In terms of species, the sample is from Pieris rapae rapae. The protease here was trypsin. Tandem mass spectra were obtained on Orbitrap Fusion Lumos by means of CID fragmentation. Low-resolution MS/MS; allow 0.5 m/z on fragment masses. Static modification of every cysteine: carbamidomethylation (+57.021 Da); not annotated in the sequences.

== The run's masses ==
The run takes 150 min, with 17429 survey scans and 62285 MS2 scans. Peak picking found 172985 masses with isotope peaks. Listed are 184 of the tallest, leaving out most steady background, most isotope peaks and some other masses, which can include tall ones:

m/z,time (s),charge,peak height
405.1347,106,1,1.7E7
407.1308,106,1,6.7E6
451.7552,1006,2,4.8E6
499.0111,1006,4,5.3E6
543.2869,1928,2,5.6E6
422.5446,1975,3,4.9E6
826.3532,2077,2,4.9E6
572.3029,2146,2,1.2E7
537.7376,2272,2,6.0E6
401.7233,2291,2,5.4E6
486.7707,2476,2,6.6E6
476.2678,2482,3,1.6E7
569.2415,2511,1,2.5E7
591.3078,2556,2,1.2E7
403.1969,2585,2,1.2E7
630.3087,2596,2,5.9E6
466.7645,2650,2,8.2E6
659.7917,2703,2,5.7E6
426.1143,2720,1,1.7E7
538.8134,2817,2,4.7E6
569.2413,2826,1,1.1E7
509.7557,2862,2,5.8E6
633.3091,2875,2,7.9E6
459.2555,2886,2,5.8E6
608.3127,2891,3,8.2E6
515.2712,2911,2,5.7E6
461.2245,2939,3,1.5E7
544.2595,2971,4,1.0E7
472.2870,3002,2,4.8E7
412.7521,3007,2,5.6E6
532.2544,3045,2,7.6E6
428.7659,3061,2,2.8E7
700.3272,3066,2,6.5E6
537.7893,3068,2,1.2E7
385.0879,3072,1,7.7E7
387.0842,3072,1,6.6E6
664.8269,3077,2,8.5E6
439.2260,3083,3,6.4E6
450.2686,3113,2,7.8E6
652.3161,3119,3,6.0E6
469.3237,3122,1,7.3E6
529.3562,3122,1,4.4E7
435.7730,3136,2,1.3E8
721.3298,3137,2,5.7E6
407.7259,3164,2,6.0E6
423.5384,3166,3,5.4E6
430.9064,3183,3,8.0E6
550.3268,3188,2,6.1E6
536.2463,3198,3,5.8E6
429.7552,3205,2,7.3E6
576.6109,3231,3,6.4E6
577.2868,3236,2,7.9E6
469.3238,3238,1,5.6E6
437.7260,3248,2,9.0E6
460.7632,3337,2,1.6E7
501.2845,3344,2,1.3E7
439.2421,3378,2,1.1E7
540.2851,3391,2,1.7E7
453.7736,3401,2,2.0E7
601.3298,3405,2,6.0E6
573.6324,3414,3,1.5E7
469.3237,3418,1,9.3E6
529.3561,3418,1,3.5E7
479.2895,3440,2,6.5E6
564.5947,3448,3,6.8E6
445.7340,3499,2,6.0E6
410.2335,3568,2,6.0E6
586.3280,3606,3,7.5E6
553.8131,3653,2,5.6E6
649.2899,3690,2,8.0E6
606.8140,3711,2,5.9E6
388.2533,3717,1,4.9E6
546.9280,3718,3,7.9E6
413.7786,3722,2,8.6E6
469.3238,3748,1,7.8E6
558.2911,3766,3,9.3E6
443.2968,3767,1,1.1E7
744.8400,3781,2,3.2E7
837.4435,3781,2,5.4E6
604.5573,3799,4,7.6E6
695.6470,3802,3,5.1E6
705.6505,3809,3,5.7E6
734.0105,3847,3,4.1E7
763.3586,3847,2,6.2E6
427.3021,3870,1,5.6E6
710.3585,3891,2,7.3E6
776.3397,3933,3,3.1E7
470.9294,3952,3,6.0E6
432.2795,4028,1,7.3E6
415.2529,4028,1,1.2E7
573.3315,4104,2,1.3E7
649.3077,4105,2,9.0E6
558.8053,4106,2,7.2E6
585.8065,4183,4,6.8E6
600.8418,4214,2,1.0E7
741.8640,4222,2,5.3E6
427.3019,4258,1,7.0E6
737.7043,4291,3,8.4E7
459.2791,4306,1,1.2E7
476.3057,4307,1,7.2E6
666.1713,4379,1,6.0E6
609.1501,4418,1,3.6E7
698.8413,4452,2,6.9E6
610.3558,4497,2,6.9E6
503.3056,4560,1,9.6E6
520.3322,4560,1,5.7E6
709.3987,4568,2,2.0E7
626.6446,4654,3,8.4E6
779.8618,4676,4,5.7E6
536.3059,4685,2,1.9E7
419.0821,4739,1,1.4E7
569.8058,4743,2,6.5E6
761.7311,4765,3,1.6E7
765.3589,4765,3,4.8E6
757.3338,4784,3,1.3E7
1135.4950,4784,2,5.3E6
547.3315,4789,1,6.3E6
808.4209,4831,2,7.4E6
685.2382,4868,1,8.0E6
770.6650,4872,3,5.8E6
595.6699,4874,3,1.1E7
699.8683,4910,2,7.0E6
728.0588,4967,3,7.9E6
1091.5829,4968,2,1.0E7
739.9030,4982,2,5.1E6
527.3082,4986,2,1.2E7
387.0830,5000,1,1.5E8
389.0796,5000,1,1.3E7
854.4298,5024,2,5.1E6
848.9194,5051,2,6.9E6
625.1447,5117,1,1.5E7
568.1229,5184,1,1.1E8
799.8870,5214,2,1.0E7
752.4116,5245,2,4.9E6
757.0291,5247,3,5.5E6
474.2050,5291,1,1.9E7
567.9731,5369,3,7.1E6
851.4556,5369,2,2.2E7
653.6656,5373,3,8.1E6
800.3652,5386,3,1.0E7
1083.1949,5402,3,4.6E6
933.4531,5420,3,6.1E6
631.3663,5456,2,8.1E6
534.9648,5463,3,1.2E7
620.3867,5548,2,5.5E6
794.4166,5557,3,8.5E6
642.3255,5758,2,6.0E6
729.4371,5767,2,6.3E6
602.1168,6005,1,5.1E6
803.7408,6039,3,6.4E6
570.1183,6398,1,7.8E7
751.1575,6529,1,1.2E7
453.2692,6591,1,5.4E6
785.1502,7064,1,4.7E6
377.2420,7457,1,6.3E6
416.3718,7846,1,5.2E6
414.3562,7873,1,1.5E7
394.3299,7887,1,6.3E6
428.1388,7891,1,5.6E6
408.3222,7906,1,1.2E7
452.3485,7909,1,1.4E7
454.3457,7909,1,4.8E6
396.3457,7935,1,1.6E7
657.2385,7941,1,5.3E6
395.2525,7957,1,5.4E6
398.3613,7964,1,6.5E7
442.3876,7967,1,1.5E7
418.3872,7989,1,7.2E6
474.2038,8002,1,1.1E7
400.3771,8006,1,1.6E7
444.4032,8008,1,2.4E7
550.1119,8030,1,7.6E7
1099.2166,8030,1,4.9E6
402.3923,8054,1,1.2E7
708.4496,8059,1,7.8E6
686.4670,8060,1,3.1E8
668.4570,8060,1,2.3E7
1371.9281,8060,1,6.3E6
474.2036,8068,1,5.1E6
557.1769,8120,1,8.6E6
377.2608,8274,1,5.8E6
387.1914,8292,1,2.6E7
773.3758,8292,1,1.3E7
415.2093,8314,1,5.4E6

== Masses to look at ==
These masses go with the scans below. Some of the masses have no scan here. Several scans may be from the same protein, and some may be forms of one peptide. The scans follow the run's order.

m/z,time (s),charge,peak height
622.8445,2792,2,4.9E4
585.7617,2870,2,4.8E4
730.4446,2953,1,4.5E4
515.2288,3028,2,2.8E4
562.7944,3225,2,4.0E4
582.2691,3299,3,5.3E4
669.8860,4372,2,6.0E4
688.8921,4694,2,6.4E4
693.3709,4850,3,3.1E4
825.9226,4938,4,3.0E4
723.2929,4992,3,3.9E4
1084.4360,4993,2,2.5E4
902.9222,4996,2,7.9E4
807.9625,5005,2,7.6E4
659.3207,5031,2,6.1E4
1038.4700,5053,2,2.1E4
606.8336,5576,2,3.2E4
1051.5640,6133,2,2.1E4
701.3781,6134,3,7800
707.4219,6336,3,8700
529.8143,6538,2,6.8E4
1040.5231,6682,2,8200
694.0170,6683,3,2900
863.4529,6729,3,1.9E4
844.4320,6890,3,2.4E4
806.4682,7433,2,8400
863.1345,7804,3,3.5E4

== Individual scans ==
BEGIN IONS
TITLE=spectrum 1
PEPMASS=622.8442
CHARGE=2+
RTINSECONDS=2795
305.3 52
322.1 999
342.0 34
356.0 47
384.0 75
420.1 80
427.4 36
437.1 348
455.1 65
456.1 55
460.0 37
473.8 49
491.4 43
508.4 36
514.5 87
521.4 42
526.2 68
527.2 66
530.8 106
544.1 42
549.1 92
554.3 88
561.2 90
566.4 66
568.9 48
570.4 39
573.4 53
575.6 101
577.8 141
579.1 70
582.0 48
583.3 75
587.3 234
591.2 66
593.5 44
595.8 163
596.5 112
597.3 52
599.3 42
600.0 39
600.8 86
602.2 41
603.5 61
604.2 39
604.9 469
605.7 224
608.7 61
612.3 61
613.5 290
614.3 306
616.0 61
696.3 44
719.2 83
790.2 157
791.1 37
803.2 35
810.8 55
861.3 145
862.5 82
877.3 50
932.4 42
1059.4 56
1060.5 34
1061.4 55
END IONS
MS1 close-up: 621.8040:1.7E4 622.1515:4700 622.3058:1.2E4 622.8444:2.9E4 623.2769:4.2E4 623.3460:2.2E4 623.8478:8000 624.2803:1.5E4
Peptide call: LAAGAAAVAETTAK, secure
Source protein: Dynein axonemal heavy chain 7 (PIBRA_LOCUS3289, A0A9P0X5N8, Pieris brassicae)
Annotated peaks:
356.0,a5
384.0,b5
420.1,y4
437.1,b6-H2O
455.1,b6
526.2,b7
530.8,y12++
549.1,y5
602.2,y6-H2O
613.5,parent-H2O++
696.3,b9
719.2,y7
790.2,y8
791.1,y8 M+1
861.3,y9
932.4,y10

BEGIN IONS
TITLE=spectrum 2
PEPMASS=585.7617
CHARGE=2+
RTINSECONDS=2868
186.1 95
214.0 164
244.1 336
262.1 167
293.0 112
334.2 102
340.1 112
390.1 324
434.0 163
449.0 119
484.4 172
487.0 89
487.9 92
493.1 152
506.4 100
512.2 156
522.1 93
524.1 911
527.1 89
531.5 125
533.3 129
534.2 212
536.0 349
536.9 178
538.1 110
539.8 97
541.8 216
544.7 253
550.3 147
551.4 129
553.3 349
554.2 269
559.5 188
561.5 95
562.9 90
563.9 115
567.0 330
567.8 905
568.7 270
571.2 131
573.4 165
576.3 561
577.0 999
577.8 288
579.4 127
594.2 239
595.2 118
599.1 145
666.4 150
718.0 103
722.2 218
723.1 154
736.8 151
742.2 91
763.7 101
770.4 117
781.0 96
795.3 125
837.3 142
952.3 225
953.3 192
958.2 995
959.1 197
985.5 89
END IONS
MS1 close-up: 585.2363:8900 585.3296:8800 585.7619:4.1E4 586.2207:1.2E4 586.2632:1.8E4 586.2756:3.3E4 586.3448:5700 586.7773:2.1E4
Peptide call: FADDQGFGASR, secure
Source protein: Dynein axonemal heavy chain 7 (PIBRA_LOCUS3289, A0A9P0X5N8, Pieris brassicae)
Annotated peaks:
262.1,y2
334.2,b3
390.1,y4
449.0,b4
512.2,y10++
594.2,y6
595.2,y6 M+1
722.2,y7
837.3,y8
952.3,y9

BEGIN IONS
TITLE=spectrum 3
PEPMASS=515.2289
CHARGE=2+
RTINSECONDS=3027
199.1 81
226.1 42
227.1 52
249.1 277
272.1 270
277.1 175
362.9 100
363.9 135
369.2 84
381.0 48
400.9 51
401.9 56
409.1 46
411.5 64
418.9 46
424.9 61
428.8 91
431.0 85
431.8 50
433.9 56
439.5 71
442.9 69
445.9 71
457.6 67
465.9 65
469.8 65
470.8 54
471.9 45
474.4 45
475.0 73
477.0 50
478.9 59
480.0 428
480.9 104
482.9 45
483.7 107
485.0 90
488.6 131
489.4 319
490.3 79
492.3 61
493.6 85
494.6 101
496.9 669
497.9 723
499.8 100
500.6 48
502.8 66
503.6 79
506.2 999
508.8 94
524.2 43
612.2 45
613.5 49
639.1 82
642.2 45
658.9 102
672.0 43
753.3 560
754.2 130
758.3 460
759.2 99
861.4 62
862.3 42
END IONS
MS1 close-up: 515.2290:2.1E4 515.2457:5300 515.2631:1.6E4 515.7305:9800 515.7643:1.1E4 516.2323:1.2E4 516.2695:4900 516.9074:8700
Peptide call: YLNDDFDK, secure
Source protein: Dynein axonemal heavy chain 7 (PIBRA_LOCUS3289, A0A9P0X5N8, Pieris brassicae)
Annotated peaks:
249.1,a2
277.1,b2
409.1,y3
524.2,y4
639.1,y5
753.3,y6
754.2,y6 M+1

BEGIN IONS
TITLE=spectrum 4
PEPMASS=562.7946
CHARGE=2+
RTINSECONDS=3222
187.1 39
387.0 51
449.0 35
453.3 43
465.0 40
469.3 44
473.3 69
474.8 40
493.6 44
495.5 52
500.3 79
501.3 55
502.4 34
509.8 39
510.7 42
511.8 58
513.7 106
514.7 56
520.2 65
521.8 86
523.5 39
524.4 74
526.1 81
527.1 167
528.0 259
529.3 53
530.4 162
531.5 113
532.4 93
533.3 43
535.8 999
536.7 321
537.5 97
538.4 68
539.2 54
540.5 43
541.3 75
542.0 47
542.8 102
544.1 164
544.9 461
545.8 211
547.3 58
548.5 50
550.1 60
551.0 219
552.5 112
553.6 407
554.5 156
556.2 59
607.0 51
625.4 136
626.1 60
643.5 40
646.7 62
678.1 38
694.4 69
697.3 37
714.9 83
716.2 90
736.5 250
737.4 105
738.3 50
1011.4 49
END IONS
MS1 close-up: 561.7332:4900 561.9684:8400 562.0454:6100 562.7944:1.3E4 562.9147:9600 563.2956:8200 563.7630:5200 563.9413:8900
Peptide call: IGDTIVEYSK, uncertain
Source protein: Dynein axonemal heavy chain 7 (PIBRA_LOCUS3289, A0A9P0X5N8, Pieris brassicae), if the peptide is right
Annotated peaks:
500.3,b5
526.1,y4
553.6,parent-H2O++
625.4,y5

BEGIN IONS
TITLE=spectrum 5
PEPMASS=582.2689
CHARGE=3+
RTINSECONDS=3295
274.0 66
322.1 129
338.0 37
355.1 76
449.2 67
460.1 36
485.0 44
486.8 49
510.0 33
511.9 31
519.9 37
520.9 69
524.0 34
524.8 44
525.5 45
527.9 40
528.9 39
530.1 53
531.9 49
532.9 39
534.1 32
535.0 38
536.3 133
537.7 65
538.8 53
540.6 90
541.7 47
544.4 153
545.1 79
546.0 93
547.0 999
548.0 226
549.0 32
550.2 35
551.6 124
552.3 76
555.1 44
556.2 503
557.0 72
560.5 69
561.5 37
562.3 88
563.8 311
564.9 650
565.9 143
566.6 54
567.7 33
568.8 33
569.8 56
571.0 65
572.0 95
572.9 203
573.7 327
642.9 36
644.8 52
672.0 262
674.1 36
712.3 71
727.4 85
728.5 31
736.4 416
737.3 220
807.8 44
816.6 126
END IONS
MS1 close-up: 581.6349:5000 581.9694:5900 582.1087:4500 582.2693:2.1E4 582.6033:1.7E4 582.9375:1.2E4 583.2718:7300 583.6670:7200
Peptide call: ICEGLTPDSTHPDFR, secure
Source protein: Dynein axonemal heavy chain 7 (PIBRA_LOCUS3289, A0A9P0X5N8, Pieris brassicae)
Annotated peaks:
274.0,b2
322.1,y2
460.1,b4
536.3,y9++
672.0,y12++
727.4,y13-H2O++
736.4,y13++
816.6,y14++

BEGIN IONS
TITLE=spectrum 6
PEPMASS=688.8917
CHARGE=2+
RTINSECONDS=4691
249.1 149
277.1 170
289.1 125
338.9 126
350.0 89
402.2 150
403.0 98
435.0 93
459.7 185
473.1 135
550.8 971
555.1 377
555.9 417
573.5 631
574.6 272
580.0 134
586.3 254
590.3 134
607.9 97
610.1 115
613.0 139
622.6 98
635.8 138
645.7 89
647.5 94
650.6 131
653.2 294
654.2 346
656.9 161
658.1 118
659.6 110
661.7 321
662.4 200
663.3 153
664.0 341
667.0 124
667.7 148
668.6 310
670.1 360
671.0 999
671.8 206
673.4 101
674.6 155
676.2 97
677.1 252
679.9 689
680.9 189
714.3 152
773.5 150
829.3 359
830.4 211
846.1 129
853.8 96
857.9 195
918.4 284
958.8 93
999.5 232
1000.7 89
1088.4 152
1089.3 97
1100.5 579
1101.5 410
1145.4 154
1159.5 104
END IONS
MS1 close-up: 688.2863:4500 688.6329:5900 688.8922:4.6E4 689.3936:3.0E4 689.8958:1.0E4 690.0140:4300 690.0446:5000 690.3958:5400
Peptide call: YITGLDQLAIAAK, secure
Source protein: Dynein axonemal heavy chain 7 (PIBRA_LOCUS3289, A0A9P0X5N8, Pieris brassicae)
Annotated peaks:
249.1,a2
277.1,b2
289.1,y3
350.0,a3
402.2,y4
435.0,b4
473.1,y5
550.8,y11++
586.3,y6
679.9,parent-H2O++
714.3,y7
829.3,y8
830.4,y8 M+1
999.5,y10
1088.4,b10
1089.3,b10 M+1
1100.5,y11
1101.5,y11 M+1
1159.5,b11

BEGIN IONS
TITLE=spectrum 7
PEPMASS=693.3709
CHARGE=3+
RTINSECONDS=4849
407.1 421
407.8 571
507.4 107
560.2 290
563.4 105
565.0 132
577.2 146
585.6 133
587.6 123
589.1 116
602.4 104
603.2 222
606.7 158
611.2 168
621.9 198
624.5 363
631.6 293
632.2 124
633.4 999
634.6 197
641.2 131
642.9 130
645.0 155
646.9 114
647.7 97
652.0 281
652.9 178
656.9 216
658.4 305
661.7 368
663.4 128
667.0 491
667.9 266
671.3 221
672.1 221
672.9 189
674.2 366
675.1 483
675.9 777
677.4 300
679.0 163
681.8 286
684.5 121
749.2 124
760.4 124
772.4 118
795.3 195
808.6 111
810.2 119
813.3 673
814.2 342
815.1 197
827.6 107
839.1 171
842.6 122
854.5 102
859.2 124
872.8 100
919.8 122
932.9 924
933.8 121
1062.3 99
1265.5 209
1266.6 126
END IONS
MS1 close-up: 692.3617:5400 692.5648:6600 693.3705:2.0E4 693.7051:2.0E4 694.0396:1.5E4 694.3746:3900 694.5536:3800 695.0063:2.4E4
Peptide call: TLFGALHLNLGGAPEGPAGTGK, probable
Source protein: Dynein axonemal heavy chain 7 (PIBRA_LOCUS3289, A0A9P0X5N8, Pieris brassicae)
Annotated peaks:
407.1,y9++
603.2,b6
633.4,b13++
681.8,b14++
795.3,y9-H2O or y17++
813.3,y9
814.2,y9 M+1
859.2,y19++ or b18++
932.9,y20++
1265.5,b13
1266.6,b13 M+1

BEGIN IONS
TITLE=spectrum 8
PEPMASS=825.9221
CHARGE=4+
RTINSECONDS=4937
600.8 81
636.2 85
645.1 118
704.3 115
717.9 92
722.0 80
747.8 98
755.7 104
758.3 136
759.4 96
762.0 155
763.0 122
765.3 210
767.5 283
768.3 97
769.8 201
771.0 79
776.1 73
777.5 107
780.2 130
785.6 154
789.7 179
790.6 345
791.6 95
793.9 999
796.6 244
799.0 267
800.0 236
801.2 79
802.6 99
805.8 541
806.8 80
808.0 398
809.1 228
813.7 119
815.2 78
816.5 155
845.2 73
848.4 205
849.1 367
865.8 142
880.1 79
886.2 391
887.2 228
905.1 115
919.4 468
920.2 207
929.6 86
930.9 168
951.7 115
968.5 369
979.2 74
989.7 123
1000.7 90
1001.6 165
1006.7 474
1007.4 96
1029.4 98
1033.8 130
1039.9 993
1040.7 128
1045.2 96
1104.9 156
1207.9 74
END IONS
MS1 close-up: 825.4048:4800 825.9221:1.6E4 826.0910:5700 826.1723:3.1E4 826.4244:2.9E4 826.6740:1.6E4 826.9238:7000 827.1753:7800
Peptide call: AIVDFVLKDPNTEESLEEEDTPLKQELAK, probable
Source protein: a variant or close relative of Dynein axonemal heavy chain 7 (PIBRA_LOCUS3289, A0A9P0X5N8, Pieris brassicae)
Annotated peaks:
722.0,b13++
805.8,y21+++
886.2,y23+++ or b16++
919.4,y24+++
968.5,y25+++
1001.6,b9
1006.7,y26+++ or b18-H2O++
1039.9,y27+++
1045.2,y18++
1207.9,y21++

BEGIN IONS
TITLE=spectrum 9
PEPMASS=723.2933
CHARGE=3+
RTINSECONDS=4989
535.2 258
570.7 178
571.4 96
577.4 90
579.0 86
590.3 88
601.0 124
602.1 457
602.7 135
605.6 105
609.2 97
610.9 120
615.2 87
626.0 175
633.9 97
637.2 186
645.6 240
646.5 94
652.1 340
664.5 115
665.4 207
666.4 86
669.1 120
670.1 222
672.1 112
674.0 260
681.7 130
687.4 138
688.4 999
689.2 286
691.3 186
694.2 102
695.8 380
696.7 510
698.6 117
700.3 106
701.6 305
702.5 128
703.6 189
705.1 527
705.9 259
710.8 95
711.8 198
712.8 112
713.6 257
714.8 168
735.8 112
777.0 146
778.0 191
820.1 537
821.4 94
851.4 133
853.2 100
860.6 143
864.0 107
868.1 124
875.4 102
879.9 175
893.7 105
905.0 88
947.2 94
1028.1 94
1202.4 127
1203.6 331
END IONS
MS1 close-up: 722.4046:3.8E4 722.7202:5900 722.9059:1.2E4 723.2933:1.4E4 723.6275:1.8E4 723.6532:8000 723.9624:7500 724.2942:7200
Peptide call: GCSYFYSYAACCDFLQR, probable
Source protein: Serine/threonine-protein phosphatase (PIBRA_LOCUS6342, A0A9P0TIW3, Pieris brassicae)
Annotated peaks:
535.2,y8++
570.7,y9++
615.2,b5
652.1,y10++
695.8,y11++

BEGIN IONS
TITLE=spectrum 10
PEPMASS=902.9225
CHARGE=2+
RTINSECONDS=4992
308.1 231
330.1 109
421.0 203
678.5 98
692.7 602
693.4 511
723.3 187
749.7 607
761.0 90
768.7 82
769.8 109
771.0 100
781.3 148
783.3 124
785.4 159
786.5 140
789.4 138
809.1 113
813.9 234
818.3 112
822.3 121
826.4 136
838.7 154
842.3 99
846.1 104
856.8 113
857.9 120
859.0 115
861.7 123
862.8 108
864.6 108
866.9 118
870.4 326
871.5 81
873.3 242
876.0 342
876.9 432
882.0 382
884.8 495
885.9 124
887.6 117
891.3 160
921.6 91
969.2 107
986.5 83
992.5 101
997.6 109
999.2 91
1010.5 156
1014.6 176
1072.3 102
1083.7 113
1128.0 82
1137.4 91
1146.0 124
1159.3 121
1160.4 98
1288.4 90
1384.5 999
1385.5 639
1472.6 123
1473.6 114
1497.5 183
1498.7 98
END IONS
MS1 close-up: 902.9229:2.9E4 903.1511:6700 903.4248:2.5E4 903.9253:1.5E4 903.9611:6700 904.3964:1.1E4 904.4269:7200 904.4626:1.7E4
Peptide call: FCLPQCFEGAYVSVK, probable
Source protein: Uncharacterized protein (PMACD_LOCUS3115, A0A821NZK7, Pieris macdunnoughi)
Annotated peaks:
308.1,b2
421.0,b3
692.7,y12++
723.3,y7
749.7,y13++
999.2,y9
1159.3,y10
1160.4,y10 M+1
1384.5,y12
1385.5,y12 M+1
1472.6,b12
1473.6,b12 M+1
1497.5,y13
1498.7,y13 M+1

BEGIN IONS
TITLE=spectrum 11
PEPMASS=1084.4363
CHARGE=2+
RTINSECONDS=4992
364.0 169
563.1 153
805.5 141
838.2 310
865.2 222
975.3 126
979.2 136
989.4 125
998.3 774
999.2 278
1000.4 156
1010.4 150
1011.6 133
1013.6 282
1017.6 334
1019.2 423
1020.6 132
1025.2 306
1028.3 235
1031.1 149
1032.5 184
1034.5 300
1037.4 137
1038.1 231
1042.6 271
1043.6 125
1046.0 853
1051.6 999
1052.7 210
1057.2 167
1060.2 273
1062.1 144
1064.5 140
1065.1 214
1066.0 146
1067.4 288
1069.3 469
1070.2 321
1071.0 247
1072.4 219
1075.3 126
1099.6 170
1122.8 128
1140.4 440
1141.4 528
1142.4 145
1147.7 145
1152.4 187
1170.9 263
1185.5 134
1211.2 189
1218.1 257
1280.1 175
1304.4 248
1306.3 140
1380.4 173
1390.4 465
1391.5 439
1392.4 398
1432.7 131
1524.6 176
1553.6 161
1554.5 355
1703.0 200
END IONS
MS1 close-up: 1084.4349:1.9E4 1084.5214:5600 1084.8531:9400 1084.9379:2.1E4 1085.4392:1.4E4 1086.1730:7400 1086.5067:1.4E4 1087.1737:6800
Peptide call: GCSYFYSYAACCDFLQR, secure
Source protein: Serine/threonine-protein phosphatase (PIBRA_LOCUS6342, A0A9P0TIW3, Pieris brassicae)
Annotated peaks:
563.1,y4
838.2,y6
865.2,b7
998.3,y7
999.2,y7 M+1
1010.4,b8-H2O
1028.3,b8
1069.3,y8
1070.2,y8 M+1
1075.3,parent-H2O++
1140.4,y9
1152.4,b10-H2O
1390.4,y11
1391.5,y11 M+1
1553.6,y12

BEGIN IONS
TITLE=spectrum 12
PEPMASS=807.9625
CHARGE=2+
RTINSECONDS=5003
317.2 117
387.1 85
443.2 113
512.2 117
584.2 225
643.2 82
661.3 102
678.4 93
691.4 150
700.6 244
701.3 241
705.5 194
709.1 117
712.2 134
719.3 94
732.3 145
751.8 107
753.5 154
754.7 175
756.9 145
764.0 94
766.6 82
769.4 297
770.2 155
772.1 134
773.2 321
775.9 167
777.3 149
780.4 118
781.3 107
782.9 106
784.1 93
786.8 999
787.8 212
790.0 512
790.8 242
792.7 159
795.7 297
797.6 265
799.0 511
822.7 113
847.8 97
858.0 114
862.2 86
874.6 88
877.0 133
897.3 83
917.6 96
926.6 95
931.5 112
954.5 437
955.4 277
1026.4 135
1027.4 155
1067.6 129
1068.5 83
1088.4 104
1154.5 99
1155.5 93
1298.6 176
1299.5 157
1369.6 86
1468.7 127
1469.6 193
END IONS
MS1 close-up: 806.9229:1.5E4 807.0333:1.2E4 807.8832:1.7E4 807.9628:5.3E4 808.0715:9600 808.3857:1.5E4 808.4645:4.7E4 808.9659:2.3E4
Peptide call: LFSLSLGQGQGPIAVK, secure
Source protein: Dynein axonemal heavy chain 7 (PIBRA_LOCUS3289, A0A9P0X5N8, Pieris brassicae)
Annotated peaks:
317.2,y3
443.2,b4-H2O
584.2,y6
643.2,b6-H2O
661.3,b6
712.2,y7
769.4,y8
770.2,y8 M+1
799.0,parent-H2O++
897.3,y9
954.5,y10
955.4,y10 M+1
1067.6,y11
1068.5,y11 M+1
1088.4,b11
1154.5,y12
1298.6,b13
1299.5,b13 M+1
1369.6,b14
1468.7,b15

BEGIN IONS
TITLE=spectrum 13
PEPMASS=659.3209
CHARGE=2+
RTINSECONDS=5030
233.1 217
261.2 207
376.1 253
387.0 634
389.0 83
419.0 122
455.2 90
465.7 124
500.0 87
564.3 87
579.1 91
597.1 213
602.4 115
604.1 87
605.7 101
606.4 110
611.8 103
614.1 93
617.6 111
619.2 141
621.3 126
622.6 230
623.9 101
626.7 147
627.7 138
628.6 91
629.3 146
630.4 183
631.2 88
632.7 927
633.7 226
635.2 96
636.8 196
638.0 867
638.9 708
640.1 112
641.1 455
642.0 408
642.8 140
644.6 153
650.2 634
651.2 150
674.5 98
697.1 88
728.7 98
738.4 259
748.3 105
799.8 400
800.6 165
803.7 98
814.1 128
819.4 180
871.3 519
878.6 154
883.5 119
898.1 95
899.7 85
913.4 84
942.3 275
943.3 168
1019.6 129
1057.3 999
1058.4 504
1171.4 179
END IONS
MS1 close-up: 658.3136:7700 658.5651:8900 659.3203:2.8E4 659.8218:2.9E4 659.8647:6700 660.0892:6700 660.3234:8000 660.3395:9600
Peptide call: LFDAGYDFLEK, secure
Source protein: Dynein axonemal heavy chain 7 (PIBRA_LOCUS3289, A0A9P0X5N8, Pieris brassicae)
Annotated peaks:
233.1,a2
261.2,b2
376.1,b3
389.0,y3
419.0,a4
650.2,parent-H2O++
651.2,y5
814.1,y6
871.3,y7
942.3,y8
943.3,y8 M+1
1057.3,y9
1058.4,y9 M+1
1171.4,b10

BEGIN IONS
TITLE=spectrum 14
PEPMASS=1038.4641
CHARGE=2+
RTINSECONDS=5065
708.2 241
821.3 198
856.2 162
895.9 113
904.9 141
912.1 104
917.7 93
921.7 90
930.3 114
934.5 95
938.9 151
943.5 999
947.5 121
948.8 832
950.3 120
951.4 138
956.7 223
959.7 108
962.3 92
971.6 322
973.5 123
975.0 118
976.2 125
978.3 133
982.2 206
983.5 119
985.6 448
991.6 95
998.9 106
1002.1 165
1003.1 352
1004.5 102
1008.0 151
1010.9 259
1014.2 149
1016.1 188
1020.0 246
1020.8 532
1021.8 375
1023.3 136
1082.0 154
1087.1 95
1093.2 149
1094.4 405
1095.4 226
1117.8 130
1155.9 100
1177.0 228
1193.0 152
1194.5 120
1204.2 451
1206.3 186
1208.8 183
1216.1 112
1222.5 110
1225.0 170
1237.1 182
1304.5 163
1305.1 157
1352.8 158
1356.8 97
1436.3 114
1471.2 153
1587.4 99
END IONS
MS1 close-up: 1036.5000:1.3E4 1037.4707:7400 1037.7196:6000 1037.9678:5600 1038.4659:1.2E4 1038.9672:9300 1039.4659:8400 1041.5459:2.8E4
Peptide call: VQDFDDYVCLLN[+0.9840]GQSSSK, uncertain
Source protein: Dynein axonemal heavy chain 7 (PIBRA_LOCUS3289, A0A9P0X5N8, Pieris brassicae), if the peptide is right
Annotated peaks:
708.2,y7
821.3,y8
934.5,y9
982.2,b8
1094.4,y10
1095.4,y10 M+1

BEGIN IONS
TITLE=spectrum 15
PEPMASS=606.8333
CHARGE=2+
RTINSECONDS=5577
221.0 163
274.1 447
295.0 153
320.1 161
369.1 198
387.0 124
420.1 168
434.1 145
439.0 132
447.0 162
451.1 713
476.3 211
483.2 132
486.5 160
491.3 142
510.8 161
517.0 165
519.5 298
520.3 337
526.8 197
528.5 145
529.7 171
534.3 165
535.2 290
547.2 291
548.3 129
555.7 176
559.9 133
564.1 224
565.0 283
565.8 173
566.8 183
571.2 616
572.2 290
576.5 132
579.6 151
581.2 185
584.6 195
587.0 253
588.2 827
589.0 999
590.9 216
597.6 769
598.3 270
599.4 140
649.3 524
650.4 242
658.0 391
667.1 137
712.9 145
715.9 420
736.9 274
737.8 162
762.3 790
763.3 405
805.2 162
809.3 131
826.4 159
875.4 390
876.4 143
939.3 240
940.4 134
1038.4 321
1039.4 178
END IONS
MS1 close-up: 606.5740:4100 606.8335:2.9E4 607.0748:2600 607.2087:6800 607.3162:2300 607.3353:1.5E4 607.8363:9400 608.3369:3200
Peptide call: SSYIIDFLVR, secure
Source protein: Dynein axonemal heavy chain 7 (PIBRA_LOCUS3289, A0A9P0X5N8, Pieris brassicae)
Annotated peaks:
274.1,y2
369.1,y3-H2O
387.0,y3
451.1,b4
534.3,y4
564.1,b5
597.6,parent-H2O++
649.3,y5
650.4,y5 M+1
762.3,y6
763.3,y6 M+1
826.4,b7
875.4,y7
876.4,y7 M+1
939.3,b8
940.4,b8 M+1
1038.4,y8
1039.4,y8 M+1

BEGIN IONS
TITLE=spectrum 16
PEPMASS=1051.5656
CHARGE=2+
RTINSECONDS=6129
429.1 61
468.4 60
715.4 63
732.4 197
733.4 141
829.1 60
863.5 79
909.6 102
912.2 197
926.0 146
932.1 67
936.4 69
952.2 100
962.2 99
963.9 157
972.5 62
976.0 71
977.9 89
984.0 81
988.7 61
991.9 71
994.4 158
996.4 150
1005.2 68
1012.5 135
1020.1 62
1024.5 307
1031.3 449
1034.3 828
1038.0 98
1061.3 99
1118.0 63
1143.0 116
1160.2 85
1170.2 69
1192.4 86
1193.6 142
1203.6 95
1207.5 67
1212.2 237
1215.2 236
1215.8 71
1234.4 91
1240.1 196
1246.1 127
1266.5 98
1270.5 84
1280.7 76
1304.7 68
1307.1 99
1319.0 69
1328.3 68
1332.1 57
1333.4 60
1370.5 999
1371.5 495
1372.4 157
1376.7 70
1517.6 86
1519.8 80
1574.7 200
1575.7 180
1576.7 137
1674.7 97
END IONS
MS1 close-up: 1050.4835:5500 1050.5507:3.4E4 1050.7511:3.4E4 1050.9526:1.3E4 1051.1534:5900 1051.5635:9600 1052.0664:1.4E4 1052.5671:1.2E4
Peptide call: VSEIVGFPIVVDEELSLEK, probable
Source protein: Dynein axonemal heavy chain 7 (PIBRA_LOCUS3289, A0A9P0X5N8, Pieris brassicae)
Annotated peaks:
429.1,b4
732.4,b7
962.2,y8
1061.3,y9
1370.5,y12
1371.5,y12 M+1
1517.6,y13
1574.7,y14
1575.7,y14 M+1

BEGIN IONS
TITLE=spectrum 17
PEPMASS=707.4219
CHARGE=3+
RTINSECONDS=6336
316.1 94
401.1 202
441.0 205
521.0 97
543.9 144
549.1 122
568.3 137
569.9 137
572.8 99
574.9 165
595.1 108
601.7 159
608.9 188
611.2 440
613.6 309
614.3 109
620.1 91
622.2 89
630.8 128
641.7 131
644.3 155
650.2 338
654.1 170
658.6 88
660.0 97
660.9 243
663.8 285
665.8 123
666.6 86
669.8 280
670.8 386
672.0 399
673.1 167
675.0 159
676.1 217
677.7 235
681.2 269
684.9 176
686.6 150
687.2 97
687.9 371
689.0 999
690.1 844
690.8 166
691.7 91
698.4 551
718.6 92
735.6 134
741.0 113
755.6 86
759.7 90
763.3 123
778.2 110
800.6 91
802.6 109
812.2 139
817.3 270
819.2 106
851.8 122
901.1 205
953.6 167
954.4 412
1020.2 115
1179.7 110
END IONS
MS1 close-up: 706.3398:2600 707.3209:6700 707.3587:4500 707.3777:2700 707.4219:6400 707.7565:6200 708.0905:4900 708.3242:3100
Peptide call: unknown

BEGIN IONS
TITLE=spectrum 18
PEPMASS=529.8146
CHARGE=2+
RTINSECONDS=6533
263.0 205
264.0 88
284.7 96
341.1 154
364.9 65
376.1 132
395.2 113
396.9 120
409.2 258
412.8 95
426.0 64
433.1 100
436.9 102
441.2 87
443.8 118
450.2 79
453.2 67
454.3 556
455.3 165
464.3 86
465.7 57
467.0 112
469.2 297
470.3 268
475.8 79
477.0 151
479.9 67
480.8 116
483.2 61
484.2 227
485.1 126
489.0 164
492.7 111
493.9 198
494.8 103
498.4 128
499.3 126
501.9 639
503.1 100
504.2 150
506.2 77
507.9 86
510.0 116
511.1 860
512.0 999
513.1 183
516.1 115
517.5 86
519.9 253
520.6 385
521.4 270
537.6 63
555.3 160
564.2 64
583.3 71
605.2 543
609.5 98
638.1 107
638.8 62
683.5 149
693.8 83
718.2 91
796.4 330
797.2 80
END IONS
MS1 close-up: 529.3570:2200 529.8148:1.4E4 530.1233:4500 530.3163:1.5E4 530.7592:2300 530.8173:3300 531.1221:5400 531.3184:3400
Peptide call: GVALLTQLPF, secure
Source protein: Dynein axonemal heavy chain 7 (PIBRA_LOCUS3289, A0A9P0X5N8, Pieris brassicae)
Annotated peaks:
263.0,y2
341.1,b4
376.1,y3
454.3,b5
455.3,b5 M+1
504.2,y4
520.6,parent-H2O++
555.3,b6
605.2,y5
718.2,y6
796.4,b8
797.2,b8 M+1

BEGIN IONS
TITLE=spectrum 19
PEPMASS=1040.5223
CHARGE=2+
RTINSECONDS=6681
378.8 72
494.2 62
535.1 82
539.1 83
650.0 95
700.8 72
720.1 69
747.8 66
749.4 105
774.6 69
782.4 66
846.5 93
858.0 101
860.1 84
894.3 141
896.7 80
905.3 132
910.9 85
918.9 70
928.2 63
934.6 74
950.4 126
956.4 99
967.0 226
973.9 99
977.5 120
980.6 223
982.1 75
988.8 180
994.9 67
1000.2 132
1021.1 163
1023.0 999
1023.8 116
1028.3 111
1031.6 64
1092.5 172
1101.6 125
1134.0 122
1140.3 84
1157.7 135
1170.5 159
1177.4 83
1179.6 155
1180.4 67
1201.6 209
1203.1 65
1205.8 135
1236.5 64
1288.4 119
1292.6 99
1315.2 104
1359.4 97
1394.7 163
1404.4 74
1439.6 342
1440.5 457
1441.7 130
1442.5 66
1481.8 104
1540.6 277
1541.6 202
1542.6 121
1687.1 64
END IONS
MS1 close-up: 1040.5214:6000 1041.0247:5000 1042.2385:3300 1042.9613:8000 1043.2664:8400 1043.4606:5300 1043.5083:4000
Peptide call: YNYVTPTAYLELINMFK, probable
Source protein: Dynein axonemal heavy chain 7 (PIBRA_LOCUS3289, A0A9P0X5N8, Pieris brassicae)
Annotated peaks:
539.1,y4
720.1,b6-H2O
894.3,y7
1031.6,parent-H2O++
1170.5,y9
1439.6,y12
1540.6,y13

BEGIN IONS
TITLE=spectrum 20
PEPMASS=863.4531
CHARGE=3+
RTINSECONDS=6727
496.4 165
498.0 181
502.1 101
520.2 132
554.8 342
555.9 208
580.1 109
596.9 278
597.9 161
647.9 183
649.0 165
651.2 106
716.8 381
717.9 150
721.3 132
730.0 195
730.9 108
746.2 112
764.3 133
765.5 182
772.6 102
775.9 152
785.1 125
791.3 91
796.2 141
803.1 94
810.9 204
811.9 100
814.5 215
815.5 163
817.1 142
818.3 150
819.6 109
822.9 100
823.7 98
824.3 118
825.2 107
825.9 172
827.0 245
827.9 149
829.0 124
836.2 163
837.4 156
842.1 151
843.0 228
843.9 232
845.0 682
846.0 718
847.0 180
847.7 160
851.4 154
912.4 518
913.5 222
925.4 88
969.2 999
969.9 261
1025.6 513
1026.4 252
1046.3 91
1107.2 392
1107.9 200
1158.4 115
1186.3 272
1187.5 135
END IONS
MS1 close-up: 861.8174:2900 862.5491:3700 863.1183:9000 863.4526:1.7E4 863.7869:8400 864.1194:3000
Peptide call: DTGTYILSSVDEIQLLLDDHIVK picked at isotope +1, probable
Source protein: Dynein axonemal heavy chain 7 (PIBRA_LOCUS3289, A0A9P0X5N8, Pieris brassicae)
Annotated peaks:
496.4,y4
520.2,b5-H2O
651.2,b6
764.3,b7
775.9,y13++
851.4,b8
912.4,y16++
969.2,y17++
1025.6,y18++
1107.2,y19++
1186.3,y21++

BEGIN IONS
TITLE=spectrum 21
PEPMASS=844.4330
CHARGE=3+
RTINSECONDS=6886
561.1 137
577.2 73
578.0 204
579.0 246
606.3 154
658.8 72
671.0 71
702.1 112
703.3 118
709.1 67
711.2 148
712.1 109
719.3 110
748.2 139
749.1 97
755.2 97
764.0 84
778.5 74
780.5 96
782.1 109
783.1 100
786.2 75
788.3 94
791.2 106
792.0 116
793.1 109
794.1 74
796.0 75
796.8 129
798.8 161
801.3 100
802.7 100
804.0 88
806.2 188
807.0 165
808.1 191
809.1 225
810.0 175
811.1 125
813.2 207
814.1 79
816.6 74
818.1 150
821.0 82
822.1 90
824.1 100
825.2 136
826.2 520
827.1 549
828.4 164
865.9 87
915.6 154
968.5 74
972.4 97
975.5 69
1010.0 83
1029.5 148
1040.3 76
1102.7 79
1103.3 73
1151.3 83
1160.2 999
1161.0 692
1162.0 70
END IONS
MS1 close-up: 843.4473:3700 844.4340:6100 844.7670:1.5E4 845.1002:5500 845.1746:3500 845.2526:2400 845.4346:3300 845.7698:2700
Peptide call: VIDFNLVDYIEKFESISEAATK, secure
Source protein: Dynein axonemal heavy chain 7 (PIBRA_LOCUS3289, A0A9P0X5N8, Pieris brassicae)
Annotated peaks:
606.3,y6
719.3,y7
801.3,b7
865.9,y15++
915.6,y16++
1102.7,y19++
1160.2,y20++

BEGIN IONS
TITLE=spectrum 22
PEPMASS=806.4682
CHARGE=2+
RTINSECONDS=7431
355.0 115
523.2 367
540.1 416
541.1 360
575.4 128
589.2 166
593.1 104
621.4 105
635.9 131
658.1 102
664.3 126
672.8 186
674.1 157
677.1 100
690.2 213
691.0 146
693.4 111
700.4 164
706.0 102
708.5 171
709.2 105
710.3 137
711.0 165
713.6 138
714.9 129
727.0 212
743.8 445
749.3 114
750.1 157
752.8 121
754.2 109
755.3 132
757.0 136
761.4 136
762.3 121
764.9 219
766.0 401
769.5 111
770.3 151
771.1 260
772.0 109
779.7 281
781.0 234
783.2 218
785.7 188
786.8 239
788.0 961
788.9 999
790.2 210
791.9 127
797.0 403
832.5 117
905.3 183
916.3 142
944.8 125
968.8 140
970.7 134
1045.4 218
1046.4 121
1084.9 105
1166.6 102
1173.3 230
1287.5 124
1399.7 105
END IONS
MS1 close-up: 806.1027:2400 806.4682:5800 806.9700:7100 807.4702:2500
Peptide call: LVLLQEILDEWLK, secure
Source protein: Dynein axonemal heavy chain 7 (PIBRA_LOCUS3289, A0A9P0X5N8, Pieris brassicae)
Annotated peaks:
523.2,y8++
575.4,y4
690.2,y5
700.4,y11++
797.0,parent-H2O++
916.3,y7
1045.4,y8
1046.4,y8 M+1
1166.6,b10
1173.3,y9
1399.7,y11

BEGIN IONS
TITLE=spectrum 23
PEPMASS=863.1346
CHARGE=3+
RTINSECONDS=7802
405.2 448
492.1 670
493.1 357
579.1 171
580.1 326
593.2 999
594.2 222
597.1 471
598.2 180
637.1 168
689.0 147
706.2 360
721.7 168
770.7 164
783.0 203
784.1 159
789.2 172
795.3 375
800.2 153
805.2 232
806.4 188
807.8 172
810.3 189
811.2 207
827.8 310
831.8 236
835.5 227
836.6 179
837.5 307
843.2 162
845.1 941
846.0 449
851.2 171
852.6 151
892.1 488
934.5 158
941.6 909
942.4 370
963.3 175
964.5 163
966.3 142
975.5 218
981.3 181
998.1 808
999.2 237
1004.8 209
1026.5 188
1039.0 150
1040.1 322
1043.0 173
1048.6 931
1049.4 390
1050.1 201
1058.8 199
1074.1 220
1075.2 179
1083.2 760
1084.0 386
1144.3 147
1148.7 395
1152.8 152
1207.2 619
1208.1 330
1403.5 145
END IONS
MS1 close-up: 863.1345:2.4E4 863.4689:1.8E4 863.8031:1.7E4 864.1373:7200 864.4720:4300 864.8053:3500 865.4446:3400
Peptide call: AVIGAVQGVSVLTDITEEVLTSMVR, probable
Source protein: a variant or close relative of Dynein axonemal heavy chain 7 (PIBRA_LOCUS3289, A0A9P0X5N8, Pieris brassicae)
Annotated peaks:
405.2,y3
492.1,y4
593.2,y5
594.2,y5 M+1
706.2,y6
795.3,b9
827.8,b17++
892.1,b18++
934.5,y8
941.6,b19++
975.5,y18++
998.1,b20++
1039.0,y19++
1048.6,b21++
1083.2,b22-H2O++
1148.7,b23-H2O++
1152.8,y22++
1207.2,b24++

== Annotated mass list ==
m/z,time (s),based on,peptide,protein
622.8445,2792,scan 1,LAAGAAAVAETTAK,Dynein axonemal heavy chain 7 (A0A9P0X5N8)
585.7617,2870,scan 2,FADDQGFGASR,Dynein axonemal heavy chain 7 (A0A9P0X5N8)
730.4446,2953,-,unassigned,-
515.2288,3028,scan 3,YLNDDFDK,Dynein axonemal heavy chain 7 (A0A9P0X5N8)
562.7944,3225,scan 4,IGDTIVEYSK (only a guess),"Dynein axonemal heavy chain 7 (A0A9P0X5N8), if the peptide is right"
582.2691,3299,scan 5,ICEGLTPDSTHPDFR,Dynein axonemal heavy chain 7 (A0A9P0X5N8)
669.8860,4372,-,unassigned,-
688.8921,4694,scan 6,YITGLDQLAIAAK,Dynein axonemal heavy chain 7 (A0A9P0X5N8)
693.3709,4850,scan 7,TLFGALHLNLGGAPEGPAGTGK,Dynein axonemal heavy chain 7 (A0A9P0X5N8)
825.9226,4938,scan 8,AIVDFVLKDPNTEESLEEEDTPLKQELAK,a variant or close relative of Dynein axonemal heavy chain 7 (A0A9P0X5N8)
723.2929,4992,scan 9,GCSYFYSYAACCDFLQR,Serine/threonine-protein phosphatase (A0A9P0TIW3)
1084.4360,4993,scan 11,GCSYFYSYAACCDFLQR,Serine/threonine-protein phosphatase (A0A9P0TIW3)
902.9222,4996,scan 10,FCLPQCFEGAYVSVK,Uncharacterized protein (A0A821NZK7)
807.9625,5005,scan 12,LFSLSLGQGQGPIAVK,Dynein axonemal heavy chain 7 (A0A9P0X5N8)
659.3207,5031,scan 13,LFDAGYDFLEK,Dynein axonemal heavy chain 7 (A0A9P0X5N8)
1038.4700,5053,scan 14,VQDFDDYVCLLN[+0.9840]GQSSSK (uncertain),"Dynein axonemal heavy chain 7 (A0A9P0X5N8), if the peptide is right"
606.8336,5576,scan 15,SSYIIDFLVR,Dynein axonemal heavy chain 7 (A0A9P0X5N8)
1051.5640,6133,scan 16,VSEIVGFPIVVDEELSLEK,Dynein axonemal heavy chain 7 (A0A9P0X5N8)
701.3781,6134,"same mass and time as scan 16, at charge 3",VSEIVGFPIVVDEELSLEK,Dynein axonemal heavy chain 7 (A0A9P0X5N8)
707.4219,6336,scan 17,unassigned,-
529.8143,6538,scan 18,GVALLTQLPF,Dynein axonemal heavy chain 7 (A0A9P0X5N8)
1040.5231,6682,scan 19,YNYVTPTAYLELINMFK,Dynein axonemal heavy chain 7 (A0A9P0X5N8)
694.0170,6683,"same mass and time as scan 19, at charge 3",YNYVTPTAYLELINMFK,Dynein axonemal heavy chain 7 (A0A9P0X5N8)
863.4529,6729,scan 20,DTGTYILSSVDEIQLLLDDHIVK picked at isotope +1,Dynein axonemal heavy chain 7 (A0A9P0X5N8)
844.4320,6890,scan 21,VIDFNLVDYIEKFESISEAATK,Dynein axonemal heavy chain 7 (A0A9P0X5N8)
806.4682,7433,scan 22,LVLLQEILDEWLK,Dynein axonemal heavy chain 7 (A0A9P0X5N8)
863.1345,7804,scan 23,AVIGAVQGVSVLTDITEEVLTSMVR,a variant or close relative of Dynein axonemal heavy chain 7 (A0A9P0X5N8)

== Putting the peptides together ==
- Scans 1, 2, 3, 5, 6, 7, 8, 12, 13, 15, 16, 18, 19, 20, 21, 22 and 23: 17 peptides of Dynein axonemal heavy chain 7 (PIBRA_LOCUS3289, A0A9P0X5N8, Pieris brassicae) or of its close relatives. Scans 4 and 14 may belong here too.